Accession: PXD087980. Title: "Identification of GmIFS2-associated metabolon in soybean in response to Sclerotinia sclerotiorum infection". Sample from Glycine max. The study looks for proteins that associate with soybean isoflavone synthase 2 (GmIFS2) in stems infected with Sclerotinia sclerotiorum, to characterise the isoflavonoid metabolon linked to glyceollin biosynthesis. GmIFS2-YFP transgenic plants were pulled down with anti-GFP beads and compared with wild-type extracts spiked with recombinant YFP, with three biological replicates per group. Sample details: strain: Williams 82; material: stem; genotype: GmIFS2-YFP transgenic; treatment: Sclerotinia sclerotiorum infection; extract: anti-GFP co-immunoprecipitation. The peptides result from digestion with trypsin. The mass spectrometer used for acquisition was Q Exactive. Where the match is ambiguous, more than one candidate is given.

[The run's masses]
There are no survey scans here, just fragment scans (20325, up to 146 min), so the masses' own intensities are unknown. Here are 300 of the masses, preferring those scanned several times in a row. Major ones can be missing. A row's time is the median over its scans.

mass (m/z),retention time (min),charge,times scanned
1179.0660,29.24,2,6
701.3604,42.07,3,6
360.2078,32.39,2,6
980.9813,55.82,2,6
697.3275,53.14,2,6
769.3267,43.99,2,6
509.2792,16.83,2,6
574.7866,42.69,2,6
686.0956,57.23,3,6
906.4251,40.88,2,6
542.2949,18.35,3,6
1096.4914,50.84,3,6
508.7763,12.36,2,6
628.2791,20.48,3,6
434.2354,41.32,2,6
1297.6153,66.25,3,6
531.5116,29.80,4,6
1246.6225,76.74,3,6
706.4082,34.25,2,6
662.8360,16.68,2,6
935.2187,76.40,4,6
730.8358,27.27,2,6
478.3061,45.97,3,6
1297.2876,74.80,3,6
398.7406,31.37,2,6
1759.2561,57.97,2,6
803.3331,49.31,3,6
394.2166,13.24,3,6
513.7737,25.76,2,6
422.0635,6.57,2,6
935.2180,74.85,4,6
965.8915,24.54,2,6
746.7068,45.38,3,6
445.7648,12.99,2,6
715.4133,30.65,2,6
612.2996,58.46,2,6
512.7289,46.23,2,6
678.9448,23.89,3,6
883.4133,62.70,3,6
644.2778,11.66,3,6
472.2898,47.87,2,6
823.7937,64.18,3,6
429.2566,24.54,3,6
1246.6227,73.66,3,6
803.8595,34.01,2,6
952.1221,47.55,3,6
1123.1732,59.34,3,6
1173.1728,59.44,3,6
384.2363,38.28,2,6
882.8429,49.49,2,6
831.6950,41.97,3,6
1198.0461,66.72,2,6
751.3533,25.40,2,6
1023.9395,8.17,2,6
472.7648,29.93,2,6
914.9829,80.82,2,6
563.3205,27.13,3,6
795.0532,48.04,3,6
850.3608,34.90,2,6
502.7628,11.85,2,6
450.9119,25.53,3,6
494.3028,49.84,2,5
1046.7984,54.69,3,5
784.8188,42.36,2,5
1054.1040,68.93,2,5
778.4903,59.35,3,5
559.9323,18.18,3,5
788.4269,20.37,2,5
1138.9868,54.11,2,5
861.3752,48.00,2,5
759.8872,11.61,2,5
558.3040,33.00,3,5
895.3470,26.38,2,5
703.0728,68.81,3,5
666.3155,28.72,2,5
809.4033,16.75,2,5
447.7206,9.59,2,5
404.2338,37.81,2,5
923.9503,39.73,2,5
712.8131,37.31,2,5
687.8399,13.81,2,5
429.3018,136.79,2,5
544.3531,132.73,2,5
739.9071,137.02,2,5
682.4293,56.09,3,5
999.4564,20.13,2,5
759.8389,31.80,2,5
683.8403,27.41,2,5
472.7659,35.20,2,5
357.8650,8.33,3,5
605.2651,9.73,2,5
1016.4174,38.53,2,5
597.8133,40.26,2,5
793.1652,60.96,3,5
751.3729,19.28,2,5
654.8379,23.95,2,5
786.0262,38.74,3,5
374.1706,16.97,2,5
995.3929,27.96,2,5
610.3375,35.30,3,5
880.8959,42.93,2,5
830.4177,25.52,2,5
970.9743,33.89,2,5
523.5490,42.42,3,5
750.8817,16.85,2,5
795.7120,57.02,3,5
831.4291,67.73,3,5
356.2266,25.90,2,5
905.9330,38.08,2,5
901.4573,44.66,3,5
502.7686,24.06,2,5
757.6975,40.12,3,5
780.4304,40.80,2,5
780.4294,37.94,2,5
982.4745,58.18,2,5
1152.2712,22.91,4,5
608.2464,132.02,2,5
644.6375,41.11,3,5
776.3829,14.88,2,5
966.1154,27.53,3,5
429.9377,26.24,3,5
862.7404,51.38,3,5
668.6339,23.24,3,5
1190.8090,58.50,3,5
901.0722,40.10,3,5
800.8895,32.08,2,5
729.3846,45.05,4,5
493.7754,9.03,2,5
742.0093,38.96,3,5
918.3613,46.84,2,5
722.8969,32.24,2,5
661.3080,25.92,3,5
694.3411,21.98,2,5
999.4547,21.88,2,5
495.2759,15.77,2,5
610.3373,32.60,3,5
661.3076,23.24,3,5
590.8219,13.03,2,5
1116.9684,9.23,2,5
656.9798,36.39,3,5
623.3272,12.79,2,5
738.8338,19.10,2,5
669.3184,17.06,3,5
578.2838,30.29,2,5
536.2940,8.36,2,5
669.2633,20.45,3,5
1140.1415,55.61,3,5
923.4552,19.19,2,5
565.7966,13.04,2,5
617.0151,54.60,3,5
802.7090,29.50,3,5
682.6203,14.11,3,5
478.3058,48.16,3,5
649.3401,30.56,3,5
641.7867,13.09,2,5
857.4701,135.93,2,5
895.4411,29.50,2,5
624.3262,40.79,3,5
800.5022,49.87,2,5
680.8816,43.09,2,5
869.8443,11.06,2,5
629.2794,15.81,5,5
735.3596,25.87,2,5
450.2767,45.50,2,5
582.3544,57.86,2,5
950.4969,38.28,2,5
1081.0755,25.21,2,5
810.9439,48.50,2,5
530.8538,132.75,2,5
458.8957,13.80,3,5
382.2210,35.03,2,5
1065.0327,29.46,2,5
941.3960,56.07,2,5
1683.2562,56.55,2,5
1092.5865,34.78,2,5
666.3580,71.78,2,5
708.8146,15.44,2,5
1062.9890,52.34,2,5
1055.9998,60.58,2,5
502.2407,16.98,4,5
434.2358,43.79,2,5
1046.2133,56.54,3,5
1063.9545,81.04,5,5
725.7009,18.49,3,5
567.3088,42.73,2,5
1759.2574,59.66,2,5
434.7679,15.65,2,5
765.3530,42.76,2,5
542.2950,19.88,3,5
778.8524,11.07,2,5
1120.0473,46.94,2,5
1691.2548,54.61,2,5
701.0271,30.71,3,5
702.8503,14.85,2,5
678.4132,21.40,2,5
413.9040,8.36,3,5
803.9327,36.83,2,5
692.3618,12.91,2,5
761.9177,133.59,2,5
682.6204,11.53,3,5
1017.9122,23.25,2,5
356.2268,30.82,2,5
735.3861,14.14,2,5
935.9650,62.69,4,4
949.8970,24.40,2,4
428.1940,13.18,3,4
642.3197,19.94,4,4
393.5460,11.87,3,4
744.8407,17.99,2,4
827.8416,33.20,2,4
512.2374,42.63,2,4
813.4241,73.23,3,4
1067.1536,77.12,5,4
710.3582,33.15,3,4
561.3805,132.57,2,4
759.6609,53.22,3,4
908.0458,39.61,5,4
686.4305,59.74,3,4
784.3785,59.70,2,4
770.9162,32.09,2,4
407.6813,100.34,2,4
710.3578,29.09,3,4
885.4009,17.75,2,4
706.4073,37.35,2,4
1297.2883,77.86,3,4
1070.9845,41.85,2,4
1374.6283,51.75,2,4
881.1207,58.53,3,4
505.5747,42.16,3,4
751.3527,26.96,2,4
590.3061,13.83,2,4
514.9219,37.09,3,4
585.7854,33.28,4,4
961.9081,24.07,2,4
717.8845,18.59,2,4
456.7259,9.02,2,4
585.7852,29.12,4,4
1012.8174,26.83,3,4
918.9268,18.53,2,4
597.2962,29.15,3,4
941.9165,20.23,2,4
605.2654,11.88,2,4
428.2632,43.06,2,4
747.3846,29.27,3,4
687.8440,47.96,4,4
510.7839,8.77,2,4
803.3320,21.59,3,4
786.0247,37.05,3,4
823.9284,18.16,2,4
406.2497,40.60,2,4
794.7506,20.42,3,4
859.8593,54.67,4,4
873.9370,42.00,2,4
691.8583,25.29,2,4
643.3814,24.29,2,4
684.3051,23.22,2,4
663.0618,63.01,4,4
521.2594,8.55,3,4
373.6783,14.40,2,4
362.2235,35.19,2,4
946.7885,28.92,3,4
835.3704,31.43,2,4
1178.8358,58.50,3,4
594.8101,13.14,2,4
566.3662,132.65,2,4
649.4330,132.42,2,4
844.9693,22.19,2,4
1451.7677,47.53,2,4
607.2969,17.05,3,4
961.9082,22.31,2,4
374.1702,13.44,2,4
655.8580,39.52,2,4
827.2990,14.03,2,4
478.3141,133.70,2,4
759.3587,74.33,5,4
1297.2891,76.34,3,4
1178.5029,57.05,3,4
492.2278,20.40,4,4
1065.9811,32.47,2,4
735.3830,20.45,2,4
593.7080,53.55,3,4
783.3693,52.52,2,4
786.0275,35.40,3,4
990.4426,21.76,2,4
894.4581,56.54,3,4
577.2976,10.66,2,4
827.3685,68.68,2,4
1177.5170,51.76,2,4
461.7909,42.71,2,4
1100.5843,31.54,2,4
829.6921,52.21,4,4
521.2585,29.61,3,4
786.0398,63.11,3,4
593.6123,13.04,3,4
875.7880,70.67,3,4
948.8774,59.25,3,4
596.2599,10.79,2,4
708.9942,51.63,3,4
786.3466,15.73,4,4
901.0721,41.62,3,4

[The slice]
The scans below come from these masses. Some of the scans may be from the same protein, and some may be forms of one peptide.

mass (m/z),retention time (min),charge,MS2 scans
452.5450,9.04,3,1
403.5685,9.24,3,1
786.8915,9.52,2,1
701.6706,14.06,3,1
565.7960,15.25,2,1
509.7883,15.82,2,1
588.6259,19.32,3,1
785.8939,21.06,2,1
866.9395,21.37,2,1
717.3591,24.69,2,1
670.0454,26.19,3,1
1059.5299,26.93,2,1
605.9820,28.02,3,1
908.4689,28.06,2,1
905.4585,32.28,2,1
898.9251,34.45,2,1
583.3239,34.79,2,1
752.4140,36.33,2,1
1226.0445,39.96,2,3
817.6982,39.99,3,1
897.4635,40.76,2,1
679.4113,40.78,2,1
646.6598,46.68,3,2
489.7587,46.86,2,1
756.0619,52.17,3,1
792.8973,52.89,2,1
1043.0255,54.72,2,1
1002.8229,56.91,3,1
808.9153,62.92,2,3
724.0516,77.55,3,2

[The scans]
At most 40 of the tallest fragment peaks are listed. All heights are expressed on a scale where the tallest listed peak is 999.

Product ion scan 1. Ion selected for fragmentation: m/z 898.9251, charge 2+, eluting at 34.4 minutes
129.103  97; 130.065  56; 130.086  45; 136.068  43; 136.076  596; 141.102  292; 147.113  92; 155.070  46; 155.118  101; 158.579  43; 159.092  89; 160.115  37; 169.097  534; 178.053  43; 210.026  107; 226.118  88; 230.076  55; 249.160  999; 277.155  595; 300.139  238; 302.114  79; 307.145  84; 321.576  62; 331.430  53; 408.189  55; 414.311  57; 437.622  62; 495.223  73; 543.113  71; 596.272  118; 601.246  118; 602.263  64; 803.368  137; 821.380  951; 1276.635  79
Proposed sequence: YLVPAMWDPQTSTC[Carbamidomethyl]K
Confidence in the match: 99%
Protein: Protein EXORDIUM-like 2 (LOC100776258, I1KR17)
Peak annotations: y1-H2O 129.103; y1-NH3 130.086; Y immonium 136.076; int PA-CO 141.102; y1 147.113; W immonium 159.092; int PA 169.097; int PQ 226.118; a2 249.160; b2 277.155; int PAM 300.139; int WD 302.114; y2 307.145; y3 408.189; y4 495.223; y5 596.272; int PAMWD 601.246; y7-H2O 803.368; y7 821.380

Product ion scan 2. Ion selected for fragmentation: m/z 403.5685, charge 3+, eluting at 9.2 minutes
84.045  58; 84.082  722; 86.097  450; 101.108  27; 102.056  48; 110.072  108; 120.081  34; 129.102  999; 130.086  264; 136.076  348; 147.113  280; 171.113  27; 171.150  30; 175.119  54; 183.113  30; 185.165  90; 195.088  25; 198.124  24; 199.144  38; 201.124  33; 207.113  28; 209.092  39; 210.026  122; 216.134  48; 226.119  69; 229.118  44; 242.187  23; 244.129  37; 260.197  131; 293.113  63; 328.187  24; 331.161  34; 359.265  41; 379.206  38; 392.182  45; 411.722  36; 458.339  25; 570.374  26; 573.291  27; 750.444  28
Proposed sequence: SKDKYEVVLK
Confidence in the match: 99%
Protein: Extensin domain-containing protein (GLYMA_08G362500, A0A0R0IXH1)
Peak annotations: E-H2O immonium 84.045; K-NH3 immonium 84.082; L/I immonium 86.097; K immonium 101.108; E immonium 102.056; y1-H2O 129.102; y1-NH3 130.086; Y immonium 136.076; y1 147.113; b2-H2O 198.124; b2 216.134; y2-H2O 242.187; y2 260.197; int EVV 328.187; b3 331.161; y3 359.265; int YEV 392.182; y6 750.444

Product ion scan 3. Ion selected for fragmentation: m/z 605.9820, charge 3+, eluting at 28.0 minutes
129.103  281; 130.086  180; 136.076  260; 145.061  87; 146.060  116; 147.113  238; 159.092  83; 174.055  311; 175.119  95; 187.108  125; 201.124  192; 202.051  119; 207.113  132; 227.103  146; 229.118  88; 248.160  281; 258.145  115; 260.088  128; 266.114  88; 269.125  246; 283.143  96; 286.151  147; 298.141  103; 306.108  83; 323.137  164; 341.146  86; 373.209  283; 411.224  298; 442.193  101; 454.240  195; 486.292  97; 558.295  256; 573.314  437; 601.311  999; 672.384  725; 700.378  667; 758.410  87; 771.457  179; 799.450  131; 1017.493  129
Proposed sequence: ERPAFVVSGDSLFYTK
Confidence in the match: 99%
Protein: a variant or close relative of Coatomer subunit alpha (LOC100781504, I1LJ90)
Peak annotations: y1-H2O 129.103; y1-NH3 130.086; Y immonium 136.076; int SG 145.061; y1 147.113; int VS 187.108; int SL 201.124; y2 248.160; int SGD 260.088; b2-NH3 269.125; b2 286.151; y3 411.224; b4 454.240; y4 558.295; a5 573.314; b5 601.311; a6 672.384; b6 700.378; y6 758.410; a7 771.457; b7 799.450; y9 1017.493

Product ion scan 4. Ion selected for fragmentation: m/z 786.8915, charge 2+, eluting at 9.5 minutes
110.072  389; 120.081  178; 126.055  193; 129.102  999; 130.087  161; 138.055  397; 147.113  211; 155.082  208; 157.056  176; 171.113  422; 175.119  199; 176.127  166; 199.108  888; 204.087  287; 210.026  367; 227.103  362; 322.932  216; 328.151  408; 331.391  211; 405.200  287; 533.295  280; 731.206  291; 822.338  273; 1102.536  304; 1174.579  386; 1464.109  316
Proposed sequence: TPEAAEDVNIKEEK
Confidence in the match: 90%
Protein: Uncharacterized protein (LOC100305625, I1JJS7)
Peak annotations: y1-H2O 129.102; y1-NH3 130.087; y1 147.113; a2 171.113; b2 199.108; b3 328.151; y3 405.200; y4 533.295

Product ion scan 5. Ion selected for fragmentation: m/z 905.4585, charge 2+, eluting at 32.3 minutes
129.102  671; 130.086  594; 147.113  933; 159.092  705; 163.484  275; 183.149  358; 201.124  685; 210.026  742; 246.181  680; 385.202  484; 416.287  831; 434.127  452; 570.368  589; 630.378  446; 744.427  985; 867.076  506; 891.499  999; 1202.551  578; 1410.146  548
Proposed sequence: LSQM[Oxidation]NTDLFGGVDAVVK
Confidence in the match: 90%
Protein: Coatomer subunit alpha (LOC100781504, I1LJ90)
Peak annotations: y1-H2O 129.102; y1-NH3 130.086; y1 147.113; b2 201.124; y2 246.181; y4 416.287; y6 630.378; y8 744.427; y9 891.499

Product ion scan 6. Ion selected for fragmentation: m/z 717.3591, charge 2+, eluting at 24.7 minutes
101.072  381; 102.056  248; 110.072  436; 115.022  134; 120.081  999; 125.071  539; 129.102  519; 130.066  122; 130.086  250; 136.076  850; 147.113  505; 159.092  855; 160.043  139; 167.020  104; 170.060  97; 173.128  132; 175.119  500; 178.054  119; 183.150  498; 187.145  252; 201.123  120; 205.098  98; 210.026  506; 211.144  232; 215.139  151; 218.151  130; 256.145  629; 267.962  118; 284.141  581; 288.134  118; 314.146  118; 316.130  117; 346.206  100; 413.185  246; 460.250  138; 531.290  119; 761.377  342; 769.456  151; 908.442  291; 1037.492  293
Proposed sequence: LPWEFTEANQAK
Confidence in the match: 99%
Protein: Uncharacterized protein (GLYMA_13G367000, A0A0R0HBQ2)
Peak annotations: Q immonium 101.072; E immonium 102.056; F immonium 120.081; y1-H2O 129.102; y1-NH3 130.086; y1 147.113; W immonium 159.092; a2 183.150; y2-NH3 201.123; b2 211.144; y2 218.151; int ANQ 314.146; y3 346.206; int PWE 413.185; y4 460.250; y5 531.290; y7 761.377; y8 908.442; y9 1037.492

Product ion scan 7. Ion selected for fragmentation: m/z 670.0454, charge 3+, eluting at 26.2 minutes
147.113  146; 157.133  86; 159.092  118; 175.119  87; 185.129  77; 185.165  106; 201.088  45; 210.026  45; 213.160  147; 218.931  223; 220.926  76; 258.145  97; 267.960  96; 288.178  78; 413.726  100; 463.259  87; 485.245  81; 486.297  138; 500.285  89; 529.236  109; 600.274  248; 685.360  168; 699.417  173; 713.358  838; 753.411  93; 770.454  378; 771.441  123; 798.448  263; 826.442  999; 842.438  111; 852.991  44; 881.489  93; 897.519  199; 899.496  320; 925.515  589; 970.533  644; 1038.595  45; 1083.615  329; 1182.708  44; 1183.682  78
Proposed sequence: NREEALLVLAEAGRPLEK
Confidence in the match: 99%
Protein: Protein RETICULATA-RELATED 4, chloroplastic (LOC100808020, I1L5L0)
Peak annotations: y1 147.113; int AL-CO 157.133; int AL 185.129; int LV-CO 185.165; int EA 201.088; int LV 213.160; y2-H2O 258.145; b7 2+ 413.726; b8 2+ 463.259; y4 486.297; b4 529.236; b5 600.274; a6 685.360; y6 699.417; b6 713.358; y7 770.454; a7 798.448; b7 826.442; y8-H2O 881.489; a8 897.519; y8 899.496; b8 925.515; y9 970.533; b9 1038.595; y10 1083.615

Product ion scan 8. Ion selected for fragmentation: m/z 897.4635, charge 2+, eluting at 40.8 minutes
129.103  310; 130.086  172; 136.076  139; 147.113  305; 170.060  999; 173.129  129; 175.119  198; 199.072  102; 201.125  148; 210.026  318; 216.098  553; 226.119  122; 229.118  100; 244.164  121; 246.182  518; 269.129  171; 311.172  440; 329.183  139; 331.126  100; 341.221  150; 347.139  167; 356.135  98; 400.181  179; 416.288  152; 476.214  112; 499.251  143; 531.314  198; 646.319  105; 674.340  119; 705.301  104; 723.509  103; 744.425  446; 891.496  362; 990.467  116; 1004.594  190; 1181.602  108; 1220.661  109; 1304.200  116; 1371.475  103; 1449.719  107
Against scan 5, the neutral mass is about 15.99 Da lighter. Shared peaks include scan 5's b2, y1, y2, y4, y8 and y9.
Proposed sequence: LSQMNTDLFGGVDAVVK
Confidence in the match: 99%
Protein: Coatomer subunit alpha (LOC100781504, I1LJ90)
Peak annotations: y1-H2O 129.103; y1-NH3 130.086; y1 147.113; a2 173.129; b2 201.125; y2 246.182; b3-H2O 311.172; b3 329.183; int NTD 331.126; int SQM 347.139; y4 416.288; y5 531.314; y8 744.425; y9 891.496; y12 1220.661

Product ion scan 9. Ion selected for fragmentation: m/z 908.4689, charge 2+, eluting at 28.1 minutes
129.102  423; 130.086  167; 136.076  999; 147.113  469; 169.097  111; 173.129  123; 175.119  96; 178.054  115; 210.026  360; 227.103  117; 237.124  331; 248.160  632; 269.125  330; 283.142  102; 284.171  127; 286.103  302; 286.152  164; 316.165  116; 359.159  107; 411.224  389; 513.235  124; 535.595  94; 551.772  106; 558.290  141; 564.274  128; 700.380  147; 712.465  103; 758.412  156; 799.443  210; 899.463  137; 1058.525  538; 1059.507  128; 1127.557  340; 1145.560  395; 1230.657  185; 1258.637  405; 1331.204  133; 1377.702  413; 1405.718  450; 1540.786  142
The same neutral mass as scan 3, at another charge and at about the same time. Recurring here: scan 3's b2, b6, b7, y1, y2, y3, y4 and y6.
Proposed sequence: ERPAFVVSGDSLFYTK
Confidence in the match: 98%
Protein: a variant or close relative of Coatomer subunit alpha (LOC100781504, I1LJ90)
Peak annotations: y1-H2O 129.102; y1-NH3 130.086; Y immonium 136.076; y1 147.113; int PA 169.097; y2 248.160; b2-NH3 269.125; b2 286.152; int PAF 316.165; int VSGD 359.159; y3 411.224; y4 558.290; b11-H2O 2+ 564.274; b6 700.380; y6 758.412; b7 799.443; precursor-H2O 2+ 899.463; b10 1058.525; b11-H2O 1127.557; b11 1145.560; b12 1258.637; b13 1405.718

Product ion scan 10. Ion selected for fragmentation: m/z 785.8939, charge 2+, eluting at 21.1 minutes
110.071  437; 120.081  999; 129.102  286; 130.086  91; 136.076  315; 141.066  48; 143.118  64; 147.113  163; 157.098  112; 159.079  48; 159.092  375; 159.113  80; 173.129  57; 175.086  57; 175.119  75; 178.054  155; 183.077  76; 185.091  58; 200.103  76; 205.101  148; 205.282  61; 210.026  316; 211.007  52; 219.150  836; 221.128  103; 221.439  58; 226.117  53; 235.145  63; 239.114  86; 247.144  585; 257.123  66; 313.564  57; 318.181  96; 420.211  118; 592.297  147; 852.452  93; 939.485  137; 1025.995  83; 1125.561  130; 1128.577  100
Proposed sequence: FVAQGESFLTASADK
Confidence in the match: 99%
Protein: Pre-mRNA-processing factor 19 (LOC100527039, I1NEN5)
Peak annotations: F immonium 120.081; y1-H2O 129.102; y1-NH3 130.086; int AS-H2O 141.066; y1 147.113; int AS 159.079; int AQ 200.103; a2 219.150; b2 247.144; b3 318.181; y4 420.211; y6 592.297; y8 852.452; y9 939.485; y11 1125.561

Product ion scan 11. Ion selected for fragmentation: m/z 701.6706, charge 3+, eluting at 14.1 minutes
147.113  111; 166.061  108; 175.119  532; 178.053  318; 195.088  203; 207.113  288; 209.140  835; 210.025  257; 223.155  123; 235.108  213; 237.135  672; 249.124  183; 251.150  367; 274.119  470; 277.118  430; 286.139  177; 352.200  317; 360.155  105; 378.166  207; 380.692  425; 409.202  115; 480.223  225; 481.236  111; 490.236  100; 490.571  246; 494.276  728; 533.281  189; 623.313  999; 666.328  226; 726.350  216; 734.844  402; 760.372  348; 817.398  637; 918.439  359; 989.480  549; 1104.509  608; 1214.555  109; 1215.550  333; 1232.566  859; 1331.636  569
Proposed sequence: GSFETIHVQDATGHEFATR
Confidence in the match: 99%
Protein: 40S ribosomal protein S4 (LOC100811336, A0A0R4J581)
Peak annotations: y1 175.119; int GH 195.088; int SF-CO 207.113; int HV-CO 209.140; int IH-CO 223.155; int SF 235.108; int HV 237.135; int FE-CO 249.124; int IH 251.150; b3-H2O 274.119; int FE 277.118; int TIH 352.200; int FET-H2O 360.155; int FET 378.166; y6 2+ 380.692; y7 2+ 409.202; int HVQD 480.223; y4 494.276; y5 623.313; y12 2+ 666.328; y13 2+ 734.844; y6 760.372; y7 817.398; y8 918.439; y9 989.480; y10 1104.509; y11-H2O 1214.555; y11-NH3 1215.550; y11 1232.566; y12 1331.636

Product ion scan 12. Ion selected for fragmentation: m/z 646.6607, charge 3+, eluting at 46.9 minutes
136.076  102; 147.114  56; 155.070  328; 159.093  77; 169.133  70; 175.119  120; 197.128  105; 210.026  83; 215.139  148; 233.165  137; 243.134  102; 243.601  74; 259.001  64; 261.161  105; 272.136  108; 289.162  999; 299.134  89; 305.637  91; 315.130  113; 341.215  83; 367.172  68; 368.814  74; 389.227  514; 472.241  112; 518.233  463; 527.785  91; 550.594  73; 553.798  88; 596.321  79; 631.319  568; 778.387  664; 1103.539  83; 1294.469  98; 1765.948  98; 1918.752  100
Proposed sequence: ELFDKDLDAIFINDNR
Confidence in the match: 90%
Protein: Cell wall hydroxyproline-rich glycoprotein (GLYMA_09G188600, A0A0R0IHR9)
Peak annotations: y1 175.119; a2 215.139; int LF-CO 233.165; b2 243.134; int LF 261.161; y2-NH3 272.136; y2 289.162; int DKDL 472.241; y4 518.233; y5 631.319; y6 778.387

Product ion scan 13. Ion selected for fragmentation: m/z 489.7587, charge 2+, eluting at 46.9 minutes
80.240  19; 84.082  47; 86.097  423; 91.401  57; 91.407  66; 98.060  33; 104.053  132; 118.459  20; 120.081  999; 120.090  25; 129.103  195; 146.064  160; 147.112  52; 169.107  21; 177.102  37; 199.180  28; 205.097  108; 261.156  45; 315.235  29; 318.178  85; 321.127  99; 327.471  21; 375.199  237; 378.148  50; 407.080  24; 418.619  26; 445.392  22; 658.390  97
Proposed sequence: [Acetyl]-MFGIIGGNK
Confidence in the match: 70%
Alternative assignments: [Acetyl]-MFGILGGNK (30%)
Protein: Lipoxygenase (LOC100803358, B3TDK9)
Peak annotations (best match): K-NH3 immonium 84.082; L/I immonium 86.097; M immonium 104.053; F immonium 120.081; y1-H2O 129.103; a1 146.064; y1 147.112; int FG-CO 177.102; int FG 205.097; y2 261.156; y3 318.178; b2 321.127; y4 375.199; b3 378.148; y7 658.390

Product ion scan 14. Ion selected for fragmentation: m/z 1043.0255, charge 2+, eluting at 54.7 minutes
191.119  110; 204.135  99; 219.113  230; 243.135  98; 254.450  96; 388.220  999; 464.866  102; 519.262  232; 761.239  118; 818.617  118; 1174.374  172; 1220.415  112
Proposed sequence: AFLEFAEASGYPIAVMPSGK
Confidence in the match: 60%
Protein: pyruvate decarboxylase (LOC100809553, I1M1V8), if the peptide is right
Peak annotations: a2 191.119; y2 204.135; b2 219.113; int LE 243.135; y4 388.220; y5 519.262

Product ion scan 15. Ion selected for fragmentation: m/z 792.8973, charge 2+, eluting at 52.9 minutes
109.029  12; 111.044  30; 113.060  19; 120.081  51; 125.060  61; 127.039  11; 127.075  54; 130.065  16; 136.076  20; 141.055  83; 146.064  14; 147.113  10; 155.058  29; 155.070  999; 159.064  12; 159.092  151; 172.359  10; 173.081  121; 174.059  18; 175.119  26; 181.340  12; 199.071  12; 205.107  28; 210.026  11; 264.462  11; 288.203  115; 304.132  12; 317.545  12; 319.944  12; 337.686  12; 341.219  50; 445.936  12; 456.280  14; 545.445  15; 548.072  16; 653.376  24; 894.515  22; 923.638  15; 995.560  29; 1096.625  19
Proposed sequence: [Acetyl]-MEWTTLQHLDLR
Confidence in the match: 99%
Protein: Uncharacterized protein (LOC100804284, I1MVZ2)
Peak annotations: a1 146.064; W immonium 159.092; b1 174.059; y1 175.119; y2 288.203; y5 653.376; y7 894.515; y8 995.560; y9 1096.625

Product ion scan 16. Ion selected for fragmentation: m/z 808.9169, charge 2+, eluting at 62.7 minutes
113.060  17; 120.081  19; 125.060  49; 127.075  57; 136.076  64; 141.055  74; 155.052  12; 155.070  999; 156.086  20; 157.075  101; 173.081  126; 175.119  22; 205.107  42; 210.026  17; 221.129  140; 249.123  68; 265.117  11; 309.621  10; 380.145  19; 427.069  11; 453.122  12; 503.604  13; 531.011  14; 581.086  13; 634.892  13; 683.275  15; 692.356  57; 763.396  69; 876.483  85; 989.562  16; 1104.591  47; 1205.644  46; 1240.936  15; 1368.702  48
Proposed sequence: TFYTDILASLSTER
Confidence in the match: 99%
Protein: Beta-glucosidase (C6T8A2)
Peak annotations: F immonium 120.081; Y immonium 136.076; y1 175.119; a2 221.129; b2 249.123; int YTD 380.145; y6 692.356; y7 763.396; y8 876.483; y9 989.562; y10 1104.591; y11 1205.644; y12 1368.702

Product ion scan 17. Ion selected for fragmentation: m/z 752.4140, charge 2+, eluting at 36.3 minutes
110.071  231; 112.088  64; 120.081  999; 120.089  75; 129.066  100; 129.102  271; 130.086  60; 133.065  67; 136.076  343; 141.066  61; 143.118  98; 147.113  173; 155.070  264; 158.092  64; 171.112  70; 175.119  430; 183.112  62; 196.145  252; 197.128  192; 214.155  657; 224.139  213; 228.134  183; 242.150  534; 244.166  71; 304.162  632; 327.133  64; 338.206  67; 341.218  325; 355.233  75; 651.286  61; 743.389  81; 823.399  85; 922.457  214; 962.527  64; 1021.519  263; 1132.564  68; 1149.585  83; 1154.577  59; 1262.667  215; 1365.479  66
Proposed sequence: QIIQVVQYLDER
Confidence in the match: 99%
Protein: Structural maintenance of chromosomes protein (GLYMA_14G044900, I1M7D7)
Peak annotations: R-NH3 immonium 112.088; Y immonium 136.076; y1-NH3 158.092; y1 175.119; a2 214.155; b2-H2O 224.139; int QV 228.134; b2 242.150; y2 304.162; b3-NH3 338.206; int IQV 341.218; b3 355.233; y6 823.399; y7 922.457; y8 1021.519; y9-NH3 1132.564; y9 1149.585; y10 1262.667

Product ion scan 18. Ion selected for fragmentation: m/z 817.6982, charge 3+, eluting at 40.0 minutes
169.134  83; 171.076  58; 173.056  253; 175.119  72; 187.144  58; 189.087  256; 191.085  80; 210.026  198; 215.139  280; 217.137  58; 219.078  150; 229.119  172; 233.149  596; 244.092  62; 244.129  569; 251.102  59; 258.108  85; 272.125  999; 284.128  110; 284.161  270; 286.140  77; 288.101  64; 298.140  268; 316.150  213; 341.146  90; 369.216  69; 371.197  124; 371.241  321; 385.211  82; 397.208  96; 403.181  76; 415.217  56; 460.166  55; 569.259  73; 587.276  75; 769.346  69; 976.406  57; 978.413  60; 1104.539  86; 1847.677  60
Proposed sequence: DGVLDSVTDQDSKDSTYSMSSTL
Confidence in the match: 90%
Peak annotations: int ST-H2O 171.076; b2 173.056; int ST 189.087; int SM-CO 191.085; y2-H2O 215.139; int SM 219.078; int LD 229.119; y2 233.149; int DQ 244.092; a3 244.129; int YS 251.102; b3 272.125; int LDS-H2O 298.140; int LDS 316.150; b4 385.211; int DSVT 403.181; int VLDS 415.217; int TDQD 460.166; b6-H2O 569.259; b6 587.276; y18 2+ 976.406

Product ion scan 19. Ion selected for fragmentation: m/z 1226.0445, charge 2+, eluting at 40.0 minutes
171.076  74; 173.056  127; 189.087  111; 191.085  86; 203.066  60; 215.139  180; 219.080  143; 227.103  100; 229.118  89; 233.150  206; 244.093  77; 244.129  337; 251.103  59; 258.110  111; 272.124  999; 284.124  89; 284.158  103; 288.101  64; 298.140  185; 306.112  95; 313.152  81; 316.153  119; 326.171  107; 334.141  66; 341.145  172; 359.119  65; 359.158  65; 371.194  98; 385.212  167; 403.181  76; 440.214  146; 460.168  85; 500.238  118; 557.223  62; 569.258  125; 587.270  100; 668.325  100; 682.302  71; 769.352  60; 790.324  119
Same neutral mass as scan 18, at another charge and at about the same time. Shared peaks include scan 18's b2, b3, b4, b6 and y2.
Proposed sequence: DGVLDSVTDQDSKDSTYSMSSTL
Confidence in the match: 90%
Peak annotations: int ST-H2O 171.076; b2 173.056; int ST 189.087; int SM-CO 191.085; int DS 203.066; y2-H2O 215.139; int SM 219.080; int LD 229.118; y2 233.150; int DQ 244.093; a3 244.129; int YS 251.103; b3 272.124; int SMS-H2O 288.101; int LDS-H2O 298.140; int SMS 306.112; int LDS 316.153; int DQD 359.119; b4 385.212; int DSVT 403.181; int TDQD 460.168; b5 500.238; b6-H2O 569.258; b6 587.270; b7-H2O 668.325

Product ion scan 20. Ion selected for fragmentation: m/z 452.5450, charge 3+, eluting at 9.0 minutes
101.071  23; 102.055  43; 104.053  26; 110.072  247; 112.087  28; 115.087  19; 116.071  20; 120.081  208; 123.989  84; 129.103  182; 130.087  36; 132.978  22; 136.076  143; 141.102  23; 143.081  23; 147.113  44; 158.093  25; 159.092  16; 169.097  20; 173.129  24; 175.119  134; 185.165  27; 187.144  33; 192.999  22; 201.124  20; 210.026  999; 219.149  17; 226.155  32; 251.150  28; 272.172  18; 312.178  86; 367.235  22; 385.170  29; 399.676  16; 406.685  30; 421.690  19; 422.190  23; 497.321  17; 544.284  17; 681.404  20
Proposed sequence: KGSMTGGFYDHR
Confidence in the match: 60%
Protein: Structural maintenance of chromosomes protein (GLYMA_14G044900, I1M7D7), if the peptide is right
Peak annotations: M immonium 104.053; H immonium 110.072; R-NH3 immonium 112.087; F immonium 120.081; Y immonium 136.076; y1-NH3 158.093; b2-NH3 169.097; y1 175.119; y2 312.178

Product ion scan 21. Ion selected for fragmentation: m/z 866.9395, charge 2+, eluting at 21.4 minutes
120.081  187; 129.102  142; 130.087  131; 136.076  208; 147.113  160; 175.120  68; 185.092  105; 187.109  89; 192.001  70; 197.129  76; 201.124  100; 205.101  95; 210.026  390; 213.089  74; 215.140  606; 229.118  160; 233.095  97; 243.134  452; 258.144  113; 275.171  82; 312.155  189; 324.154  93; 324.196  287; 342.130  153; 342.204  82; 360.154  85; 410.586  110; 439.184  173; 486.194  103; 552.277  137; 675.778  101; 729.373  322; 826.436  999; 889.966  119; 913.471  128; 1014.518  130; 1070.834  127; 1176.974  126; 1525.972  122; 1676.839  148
Proposed sequence: EIVETFTSPPEDIQK
Confidence in the match: 99%
Protein: Protein FATTY ACID EXPORT 3, chloroplastic (LOC100808049, K7MTU1)
Peak annotations: F immonium 120.081; y1-H2O 129.102; y1-NH3 130.087; y1 147.113; int SP 185.092; int VE-CO 201.124; a2 215.140; int VE 229.118; b2 243.134; y2-NH3 258.144; y2 275.171; int PPE 324.154; b3-H2O 324.196; int PED 342.130; b3 342.204; int PPED 439.184; y6 729.373; y7 826.436; y8 913.471; y9 1014.518

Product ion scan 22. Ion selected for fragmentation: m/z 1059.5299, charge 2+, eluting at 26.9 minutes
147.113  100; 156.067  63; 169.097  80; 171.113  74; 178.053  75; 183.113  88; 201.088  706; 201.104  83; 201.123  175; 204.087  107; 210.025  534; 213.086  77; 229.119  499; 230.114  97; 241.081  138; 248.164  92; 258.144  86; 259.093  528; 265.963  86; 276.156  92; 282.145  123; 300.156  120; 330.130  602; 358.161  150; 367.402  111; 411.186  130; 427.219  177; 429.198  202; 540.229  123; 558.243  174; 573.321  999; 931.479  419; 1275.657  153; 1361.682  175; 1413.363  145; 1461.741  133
Proposed sequence: EVAEEVVSETITQEPTVEK as its M+1 isotope
Confidence in the match: 99%
Protein: Uncharacterized protein (LOC100305625, I1JJS7)
Peak annotations: y1 147.113; int VA 171.113; int AE 201.088; a2 201.123; b2 229.119; int TQ 230.114; int EE-H2O 241.081; y2-H2O 258.144; int EE 259.093; y2 276.156; b3-H2O 282.145; b3 300.156; int AEE 330.130; int EEV 358.161; b4-H2O 411.186; int EPTV 427.219; b4 429.198; b5-H2O 540.229; b5 558.243; y5 573.321; y8 931.479; y12 1361.682

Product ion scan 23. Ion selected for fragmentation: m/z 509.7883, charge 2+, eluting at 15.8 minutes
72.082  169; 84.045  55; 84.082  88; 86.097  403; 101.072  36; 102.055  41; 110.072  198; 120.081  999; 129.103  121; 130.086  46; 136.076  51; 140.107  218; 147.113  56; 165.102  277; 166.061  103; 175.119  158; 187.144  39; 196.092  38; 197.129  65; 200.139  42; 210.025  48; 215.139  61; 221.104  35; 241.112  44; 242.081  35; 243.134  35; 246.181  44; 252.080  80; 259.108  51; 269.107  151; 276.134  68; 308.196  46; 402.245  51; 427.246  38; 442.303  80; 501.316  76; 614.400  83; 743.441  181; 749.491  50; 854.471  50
Proposed sequence: FQEIVNIR
Confidence in the match: 99%
Protein: Vacuolar proton pump subunit B (LOC100814088, I1L655)
Peak annotations: V immonium 72.082; E-H2O immonium 84.045; L/I immonium 86.097; Q immonium 101.072; E immonium 102.055; F immonium 120.081; y1 175.119; int EI-CO 215.139; int EI 243.134; b2-NH3 259.108; b2 276.134; y3 402.245; y7-H2O 2+ 427.246; y4 501.316; y5 614.400; y6 743.441; y7-NH3 854.471

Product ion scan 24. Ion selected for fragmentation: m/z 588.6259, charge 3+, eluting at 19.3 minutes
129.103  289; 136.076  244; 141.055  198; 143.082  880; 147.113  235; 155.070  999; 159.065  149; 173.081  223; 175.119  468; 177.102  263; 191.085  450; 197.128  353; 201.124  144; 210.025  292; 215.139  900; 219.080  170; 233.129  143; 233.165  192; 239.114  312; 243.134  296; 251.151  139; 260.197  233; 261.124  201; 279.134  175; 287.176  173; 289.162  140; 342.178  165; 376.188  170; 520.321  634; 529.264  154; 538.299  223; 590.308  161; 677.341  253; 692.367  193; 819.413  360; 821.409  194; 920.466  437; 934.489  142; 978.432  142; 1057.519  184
Proposed sequence: SMFLDLHTGSHSYLR
Confidence in the match: 90%
Protein: Coatomer subunit alpha (LOC100781504, I1LJ90)
Peak annotations: Y immonium 136.076; y1 175.119; a2 191.085; b2 219.080; int FLD 376.188; y9 2+ 529.264; y4 538.299; y7 819.413; y8 920.466; y9 1057.519

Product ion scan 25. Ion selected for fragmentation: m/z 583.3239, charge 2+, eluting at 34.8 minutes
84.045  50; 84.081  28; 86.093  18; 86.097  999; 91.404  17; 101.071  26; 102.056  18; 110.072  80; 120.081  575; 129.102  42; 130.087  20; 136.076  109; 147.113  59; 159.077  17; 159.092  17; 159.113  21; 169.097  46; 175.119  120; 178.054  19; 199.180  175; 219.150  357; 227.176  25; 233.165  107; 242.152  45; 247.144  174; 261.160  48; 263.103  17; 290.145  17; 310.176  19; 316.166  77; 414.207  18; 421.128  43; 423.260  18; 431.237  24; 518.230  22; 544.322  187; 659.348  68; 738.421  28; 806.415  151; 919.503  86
Proposed sequence: VFIFDLQQR
Confidence in the match: 99%
Protein: Coatomer subunit alpha (LOC100781504, I1LJ90)
Peak annotations: Q-NH3 immonium 84.045; L/I immonium 86.097; Q immonium 101.071; F immonium 120.081; y1 175.119; a2 219.150; int FI-CO 233.165; int LQ 242.152; b2 247.144; int FI 261.160; int FD 263.103; y3-NH3 414.207; y3 431.237; y4 544.322; y5 659.348; y6 806.415; y7 919.503

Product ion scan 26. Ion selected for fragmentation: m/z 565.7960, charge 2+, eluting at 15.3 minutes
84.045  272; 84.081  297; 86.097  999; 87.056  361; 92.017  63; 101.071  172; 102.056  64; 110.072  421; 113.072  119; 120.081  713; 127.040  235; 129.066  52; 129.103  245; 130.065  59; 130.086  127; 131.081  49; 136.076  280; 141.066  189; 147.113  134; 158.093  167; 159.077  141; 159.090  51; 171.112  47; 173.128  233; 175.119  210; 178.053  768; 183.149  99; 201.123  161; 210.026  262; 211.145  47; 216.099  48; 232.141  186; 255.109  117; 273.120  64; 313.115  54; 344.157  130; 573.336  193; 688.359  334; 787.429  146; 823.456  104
Proposed sequence: GTNAVDVLEGR
Confidence in the match: 99%
Protein: Dynamin-related protein 1C (LOC100798582, I1KQC2)
Peak annotations: E-H2O immonium 84.045; L/I immonium 86.097; N immonium 87.056; E immonium 102.056; a2 131.081; b2-H2O 141.066; y1-NH3 158.093; b2 159.077; y1 175.119; y2 232.141; b3-H2O 255.109; b3 273.120; b4 344.157; y5 573.336; y6 688.359; y7 787.429

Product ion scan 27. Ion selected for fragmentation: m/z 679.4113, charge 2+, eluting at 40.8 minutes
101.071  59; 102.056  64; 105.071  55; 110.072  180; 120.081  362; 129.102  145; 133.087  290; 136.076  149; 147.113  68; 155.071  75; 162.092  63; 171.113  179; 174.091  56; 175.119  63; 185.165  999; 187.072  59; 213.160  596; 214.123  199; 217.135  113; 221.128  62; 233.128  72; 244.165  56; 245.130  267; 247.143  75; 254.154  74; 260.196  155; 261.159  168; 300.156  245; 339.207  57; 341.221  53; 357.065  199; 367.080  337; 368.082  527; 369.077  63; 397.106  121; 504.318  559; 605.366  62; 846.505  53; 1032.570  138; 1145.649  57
Proposed sequence: IVLGELQTPFIK
Confidence in the match: 99%
Protein: a variant or close relative of Coatomer subunit alpha (LOC100781504, I1LJ90)
Peak annotations: Q immonium 101.071; E immonium 102.056; F immonium 120.081; y1-H2O 129.102; y1 147.113; int LG 171.113; a2 185.165; int GE 187.072; b2 213.160; int PF-CO 217.135; int PF 245.130; y2 260.196; int FI 261.159; int LGE 300.156; y4 504.318; y5 605.366; y7 846.505; y9 1032.570; y10 1145.649

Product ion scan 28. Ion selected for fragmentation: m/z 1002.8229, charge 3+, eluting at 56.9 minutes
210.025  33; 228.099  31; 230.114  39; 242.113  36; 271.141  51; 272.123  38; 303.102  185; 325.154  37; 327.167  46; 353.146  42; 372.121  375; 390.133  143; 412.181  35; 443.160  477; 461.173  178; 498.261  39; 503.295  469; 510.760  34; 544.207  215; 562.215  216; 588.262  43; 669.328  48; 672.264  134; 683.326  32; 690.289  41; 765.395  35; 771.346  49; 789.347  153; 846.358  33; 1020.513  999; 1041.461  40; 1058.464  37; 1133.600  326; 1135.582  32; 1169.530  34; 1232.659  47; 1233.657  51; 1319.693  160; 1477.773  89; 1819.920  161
Proposed sequence: [Acetyl]-MESATQVGAAAQPSSASASVIPSAFDGTLGR
Confidence in the match: 99%
Protein: pyruvate decarboxylase (LOC100809553, I1M1V8)
Peak annotations: int TQ 230.114; int AAQ 271.141; int PSS 272.123; b2 303.102; b3-H2O 372.121; b3 390.133; b4-H2O 443.160; b4 461.173; y5 503.295; y10 2+ 510.760; b5-H2O 544.207; b5 562.215; b6-H2O 672.264; b6 690.289; y7 765.395; b7-H2O 771.346; b7 789.347; b8 846.358; y10 1020.513; b11-H2O 1041.461; y11 1133.600; b12-H2O 1169.530; y12 1232.659; y12 iso1 1233.657; y13 1319.693; y15 1477.773; y19 1819.920

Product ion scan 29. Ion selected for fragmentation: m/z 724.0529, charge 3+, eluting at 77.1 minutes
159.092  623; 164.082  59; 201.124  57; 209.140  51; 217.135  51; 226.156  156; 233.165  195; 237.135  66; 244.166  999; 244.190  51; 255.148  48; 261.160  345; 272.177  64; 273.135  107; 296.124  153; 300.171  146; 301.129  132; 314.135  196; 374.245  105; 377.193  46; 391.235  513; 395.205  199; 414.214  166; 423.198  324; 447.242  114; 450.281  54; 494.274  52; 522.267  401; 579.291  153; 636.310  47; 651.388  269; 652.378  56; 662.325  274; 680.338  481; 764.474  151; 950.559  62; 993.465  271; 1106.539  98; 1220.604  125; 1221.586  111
Proposed sequence: N[Deamidated]GLHVGTPTDLNWLFIFPK
Confidence in the match: 95%
Protein: Beta-glucosidase (C6T8A2)
Peak annotations: W immonium 159.092; int HV-CO 209.140; y2-H2O 226.156; int LF-CO 233.165; int HV 237.135; y2 244.166; int LF 261.160; int WL-CO 272.177; int NW-CO 273.135; int PTD-H2O 296.124; int WL 300.171; int NW 301.129; int PTD 314.135; int LFI 374.245; y3 391.235; a4 395.205; int LNW 414.214; b4 423.198; int WLF 447.242; a5 494.274; b5 522.267; b6 579.291; y5 651.388; b7-H2O 662.325; b7 680.338; y6 764.474; y7 950.559; b10 993.465; b12 1220.604

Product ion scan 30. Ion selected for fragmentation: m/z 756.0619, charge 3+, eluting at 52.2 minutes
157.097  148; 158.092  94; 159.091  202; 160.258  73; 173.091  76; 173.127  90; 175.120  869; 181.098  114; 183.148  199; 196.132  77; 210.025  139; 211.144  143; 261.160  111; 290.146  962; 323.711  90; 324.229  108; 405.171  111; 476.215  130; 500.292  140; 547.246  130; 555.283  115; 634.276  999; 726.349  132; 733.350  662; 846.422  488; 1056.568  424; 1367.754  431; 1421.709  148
Proposed sequence: GVNWASFHPTLPLIVSAADDR
Confidence in the match: 99%
Protein: a variant or close relative of Coatomer subunit alpha (LOC100781504, I1LJ90)
Peak annotations: b2 157.097; y1-NH3 158.092; W immonium 159.091; y1 175.120; int LP-CO 183.148; int LP 211.144; y2 290.146; int LPL 324.229; y3 405.171; y4 476.215; y5 547.246; y6 634.276; y7 733.350; y8 846.422; y10 1056.568; y13 1367.754

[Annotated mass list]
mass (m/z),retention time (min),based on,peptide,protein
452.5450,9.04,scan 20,KGSMTGGFYDHR (uncertain),"Structural maintenance of chromosomes protein (I1M7D7), if the peptide is right"
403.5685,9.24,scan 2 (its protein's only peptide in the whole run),SKDKYEVVLK,Extensin domain-containing protein (A0A0R0IXH1) (rests on one peptide)
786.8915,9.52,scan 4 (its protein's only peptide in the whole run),TPEAAEDVNIKEEK,Uncharacterized protein (I1JJS7) (rests on one peptide)
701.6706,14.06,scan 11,GSFETIHVQDATGHEFATR,40S ribosomal protein S4 (A0A0R4J581)
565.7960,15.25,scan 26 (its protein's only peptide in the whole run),GTNAVDVLEGR,Dynamin-related protein 1C (I1KQC2) (rests on one peptide)
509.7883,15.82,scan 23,FQEIVNIR,Vacuolar proton pump subunit B (I1L655)
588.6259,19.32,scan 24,SMFLDLHTGSHSYLR,Coatomer subunit alpha (I1LJ90)
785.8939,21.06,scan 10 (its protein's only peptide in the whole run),FVAQGESFLTASADK,Pre-mRNA-processing factor 19 (I1NEN5) (rests on one peptide)
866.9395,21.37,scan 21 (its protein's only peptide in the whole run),EIVETFTSPPEDIQK,"Protein FATTY ACID EXPORT 3, chloroplastic (K7MTU1) (rests on one peptide)"
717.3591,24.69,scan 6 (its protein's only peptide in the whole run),LPWEFTEANQAK,Uncharacterized protein (A0A0R0HBQ2) (rests on one peptide)
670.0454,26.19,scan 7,NREEALLVLAEAGRPLEK,"Protein RETICULATA-RELATED 4, chloroplastic (I1L5L0)"
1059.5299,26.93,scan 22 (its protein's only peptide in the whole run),EVAEEVVSETITQEPTVEK as its M+1 isotope,Uncharacterized protein (I1JJS7) (rests on one peptide)
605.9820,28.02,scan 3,ERPAFVVSGDSLFYTK,a variant or close relative of Coatomer subunit alpha (I1LJ90)
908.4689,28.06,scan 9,ERPAFVVSGDSLFYTK,a variant or close relative of Coatomer subunit alpha (I1LJ90)
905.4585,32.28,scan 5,LSQM[Oxidation]NTDLFGGVDAVVK,Coatomer subunit alpha (I1LJ90)
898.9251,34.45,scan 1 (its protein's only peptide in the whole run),YLVPAMWDPQTSTC[Carbamidomethyl]K,Protein EXORDIUM-like 2 (I1KR17) (rests on one peptide)
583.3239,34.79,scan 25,VFIFDLQQR,Coatomer subunit alpha (I1LJ90)
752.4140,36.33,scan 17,QIIQVVQYLDER,Structural maintenance of chromosomes protein (I1M7D7)
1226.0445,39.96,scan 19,DGVLDSVTDQDSKDSTYSMSSTL,-
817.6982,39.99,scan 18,DGVLDSVTDQDSKDSTYSMSSTL,-
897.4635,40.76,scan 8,LSQMNTDLFGGVDAVVK,Coatomer subunit alpha (I1LJ90)
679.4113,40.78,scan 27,IVLGELQTPFIK,a variant or close relative of Coatomer subunit alpha (I1LJ90)
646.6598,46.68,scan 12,ELFDKDLDAIFINDNR,Cell wall hydroxyproline-rich glycoprotein (A0A0R0IHR9)
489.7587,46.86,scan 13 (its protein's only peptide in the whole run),[Acetyl]-MFGIIGGNK (I or L uncertain),Lipoxygenase (B3TDK9) (rests on one peptide)
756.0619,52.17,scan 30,GVNWASFHPTLPLIVSAADDR,a variant or close relative of Coatomer subunit alpha (I1LJ90)
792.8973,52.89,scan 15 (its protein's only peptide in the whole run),[Acetyl]-MEWTTLQHLDLR,Uncharacterized protein (I1MVZ2) (rests on one peptide)
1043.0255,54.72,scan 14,AFLEFAEASGYPIAVMPSGK (uncertain),"pyruvate decarboxylase (I1M1V8), if the peptide is right"
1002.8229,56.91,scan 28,[Acetyl]-MESATQVGAAAQPSSASASVIPSAFDGTLGR,pyruvate decarboxylase (I1M1V8)
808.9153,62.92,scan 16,TFYTDILASLSTER,Beta-glucosidase (C6T8A2)
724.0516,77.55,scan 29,N[Deamidated]GLHVGTPTDLNWLFIFPK,Beta-glucosidase (C6T8A2)

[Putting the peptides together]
- Scans 3, 5, 8, 9, 24, 25, 27 and 30: 6 peptides of Coatomer subunit alpha (LOC100781504, I1LJ90) or of its close relatives.
- Scans 4 and 22: 2 peptides of Uncharacterized protein (LOC100305625, I1JJS7). These scans cover residues 72-90 and 108-121 of its 178 residues.
- Scans 16 and 29: 2 peptides of Beta-glucosidase (C6T8A2). These scans cover residues 48-80 of its 195 residues.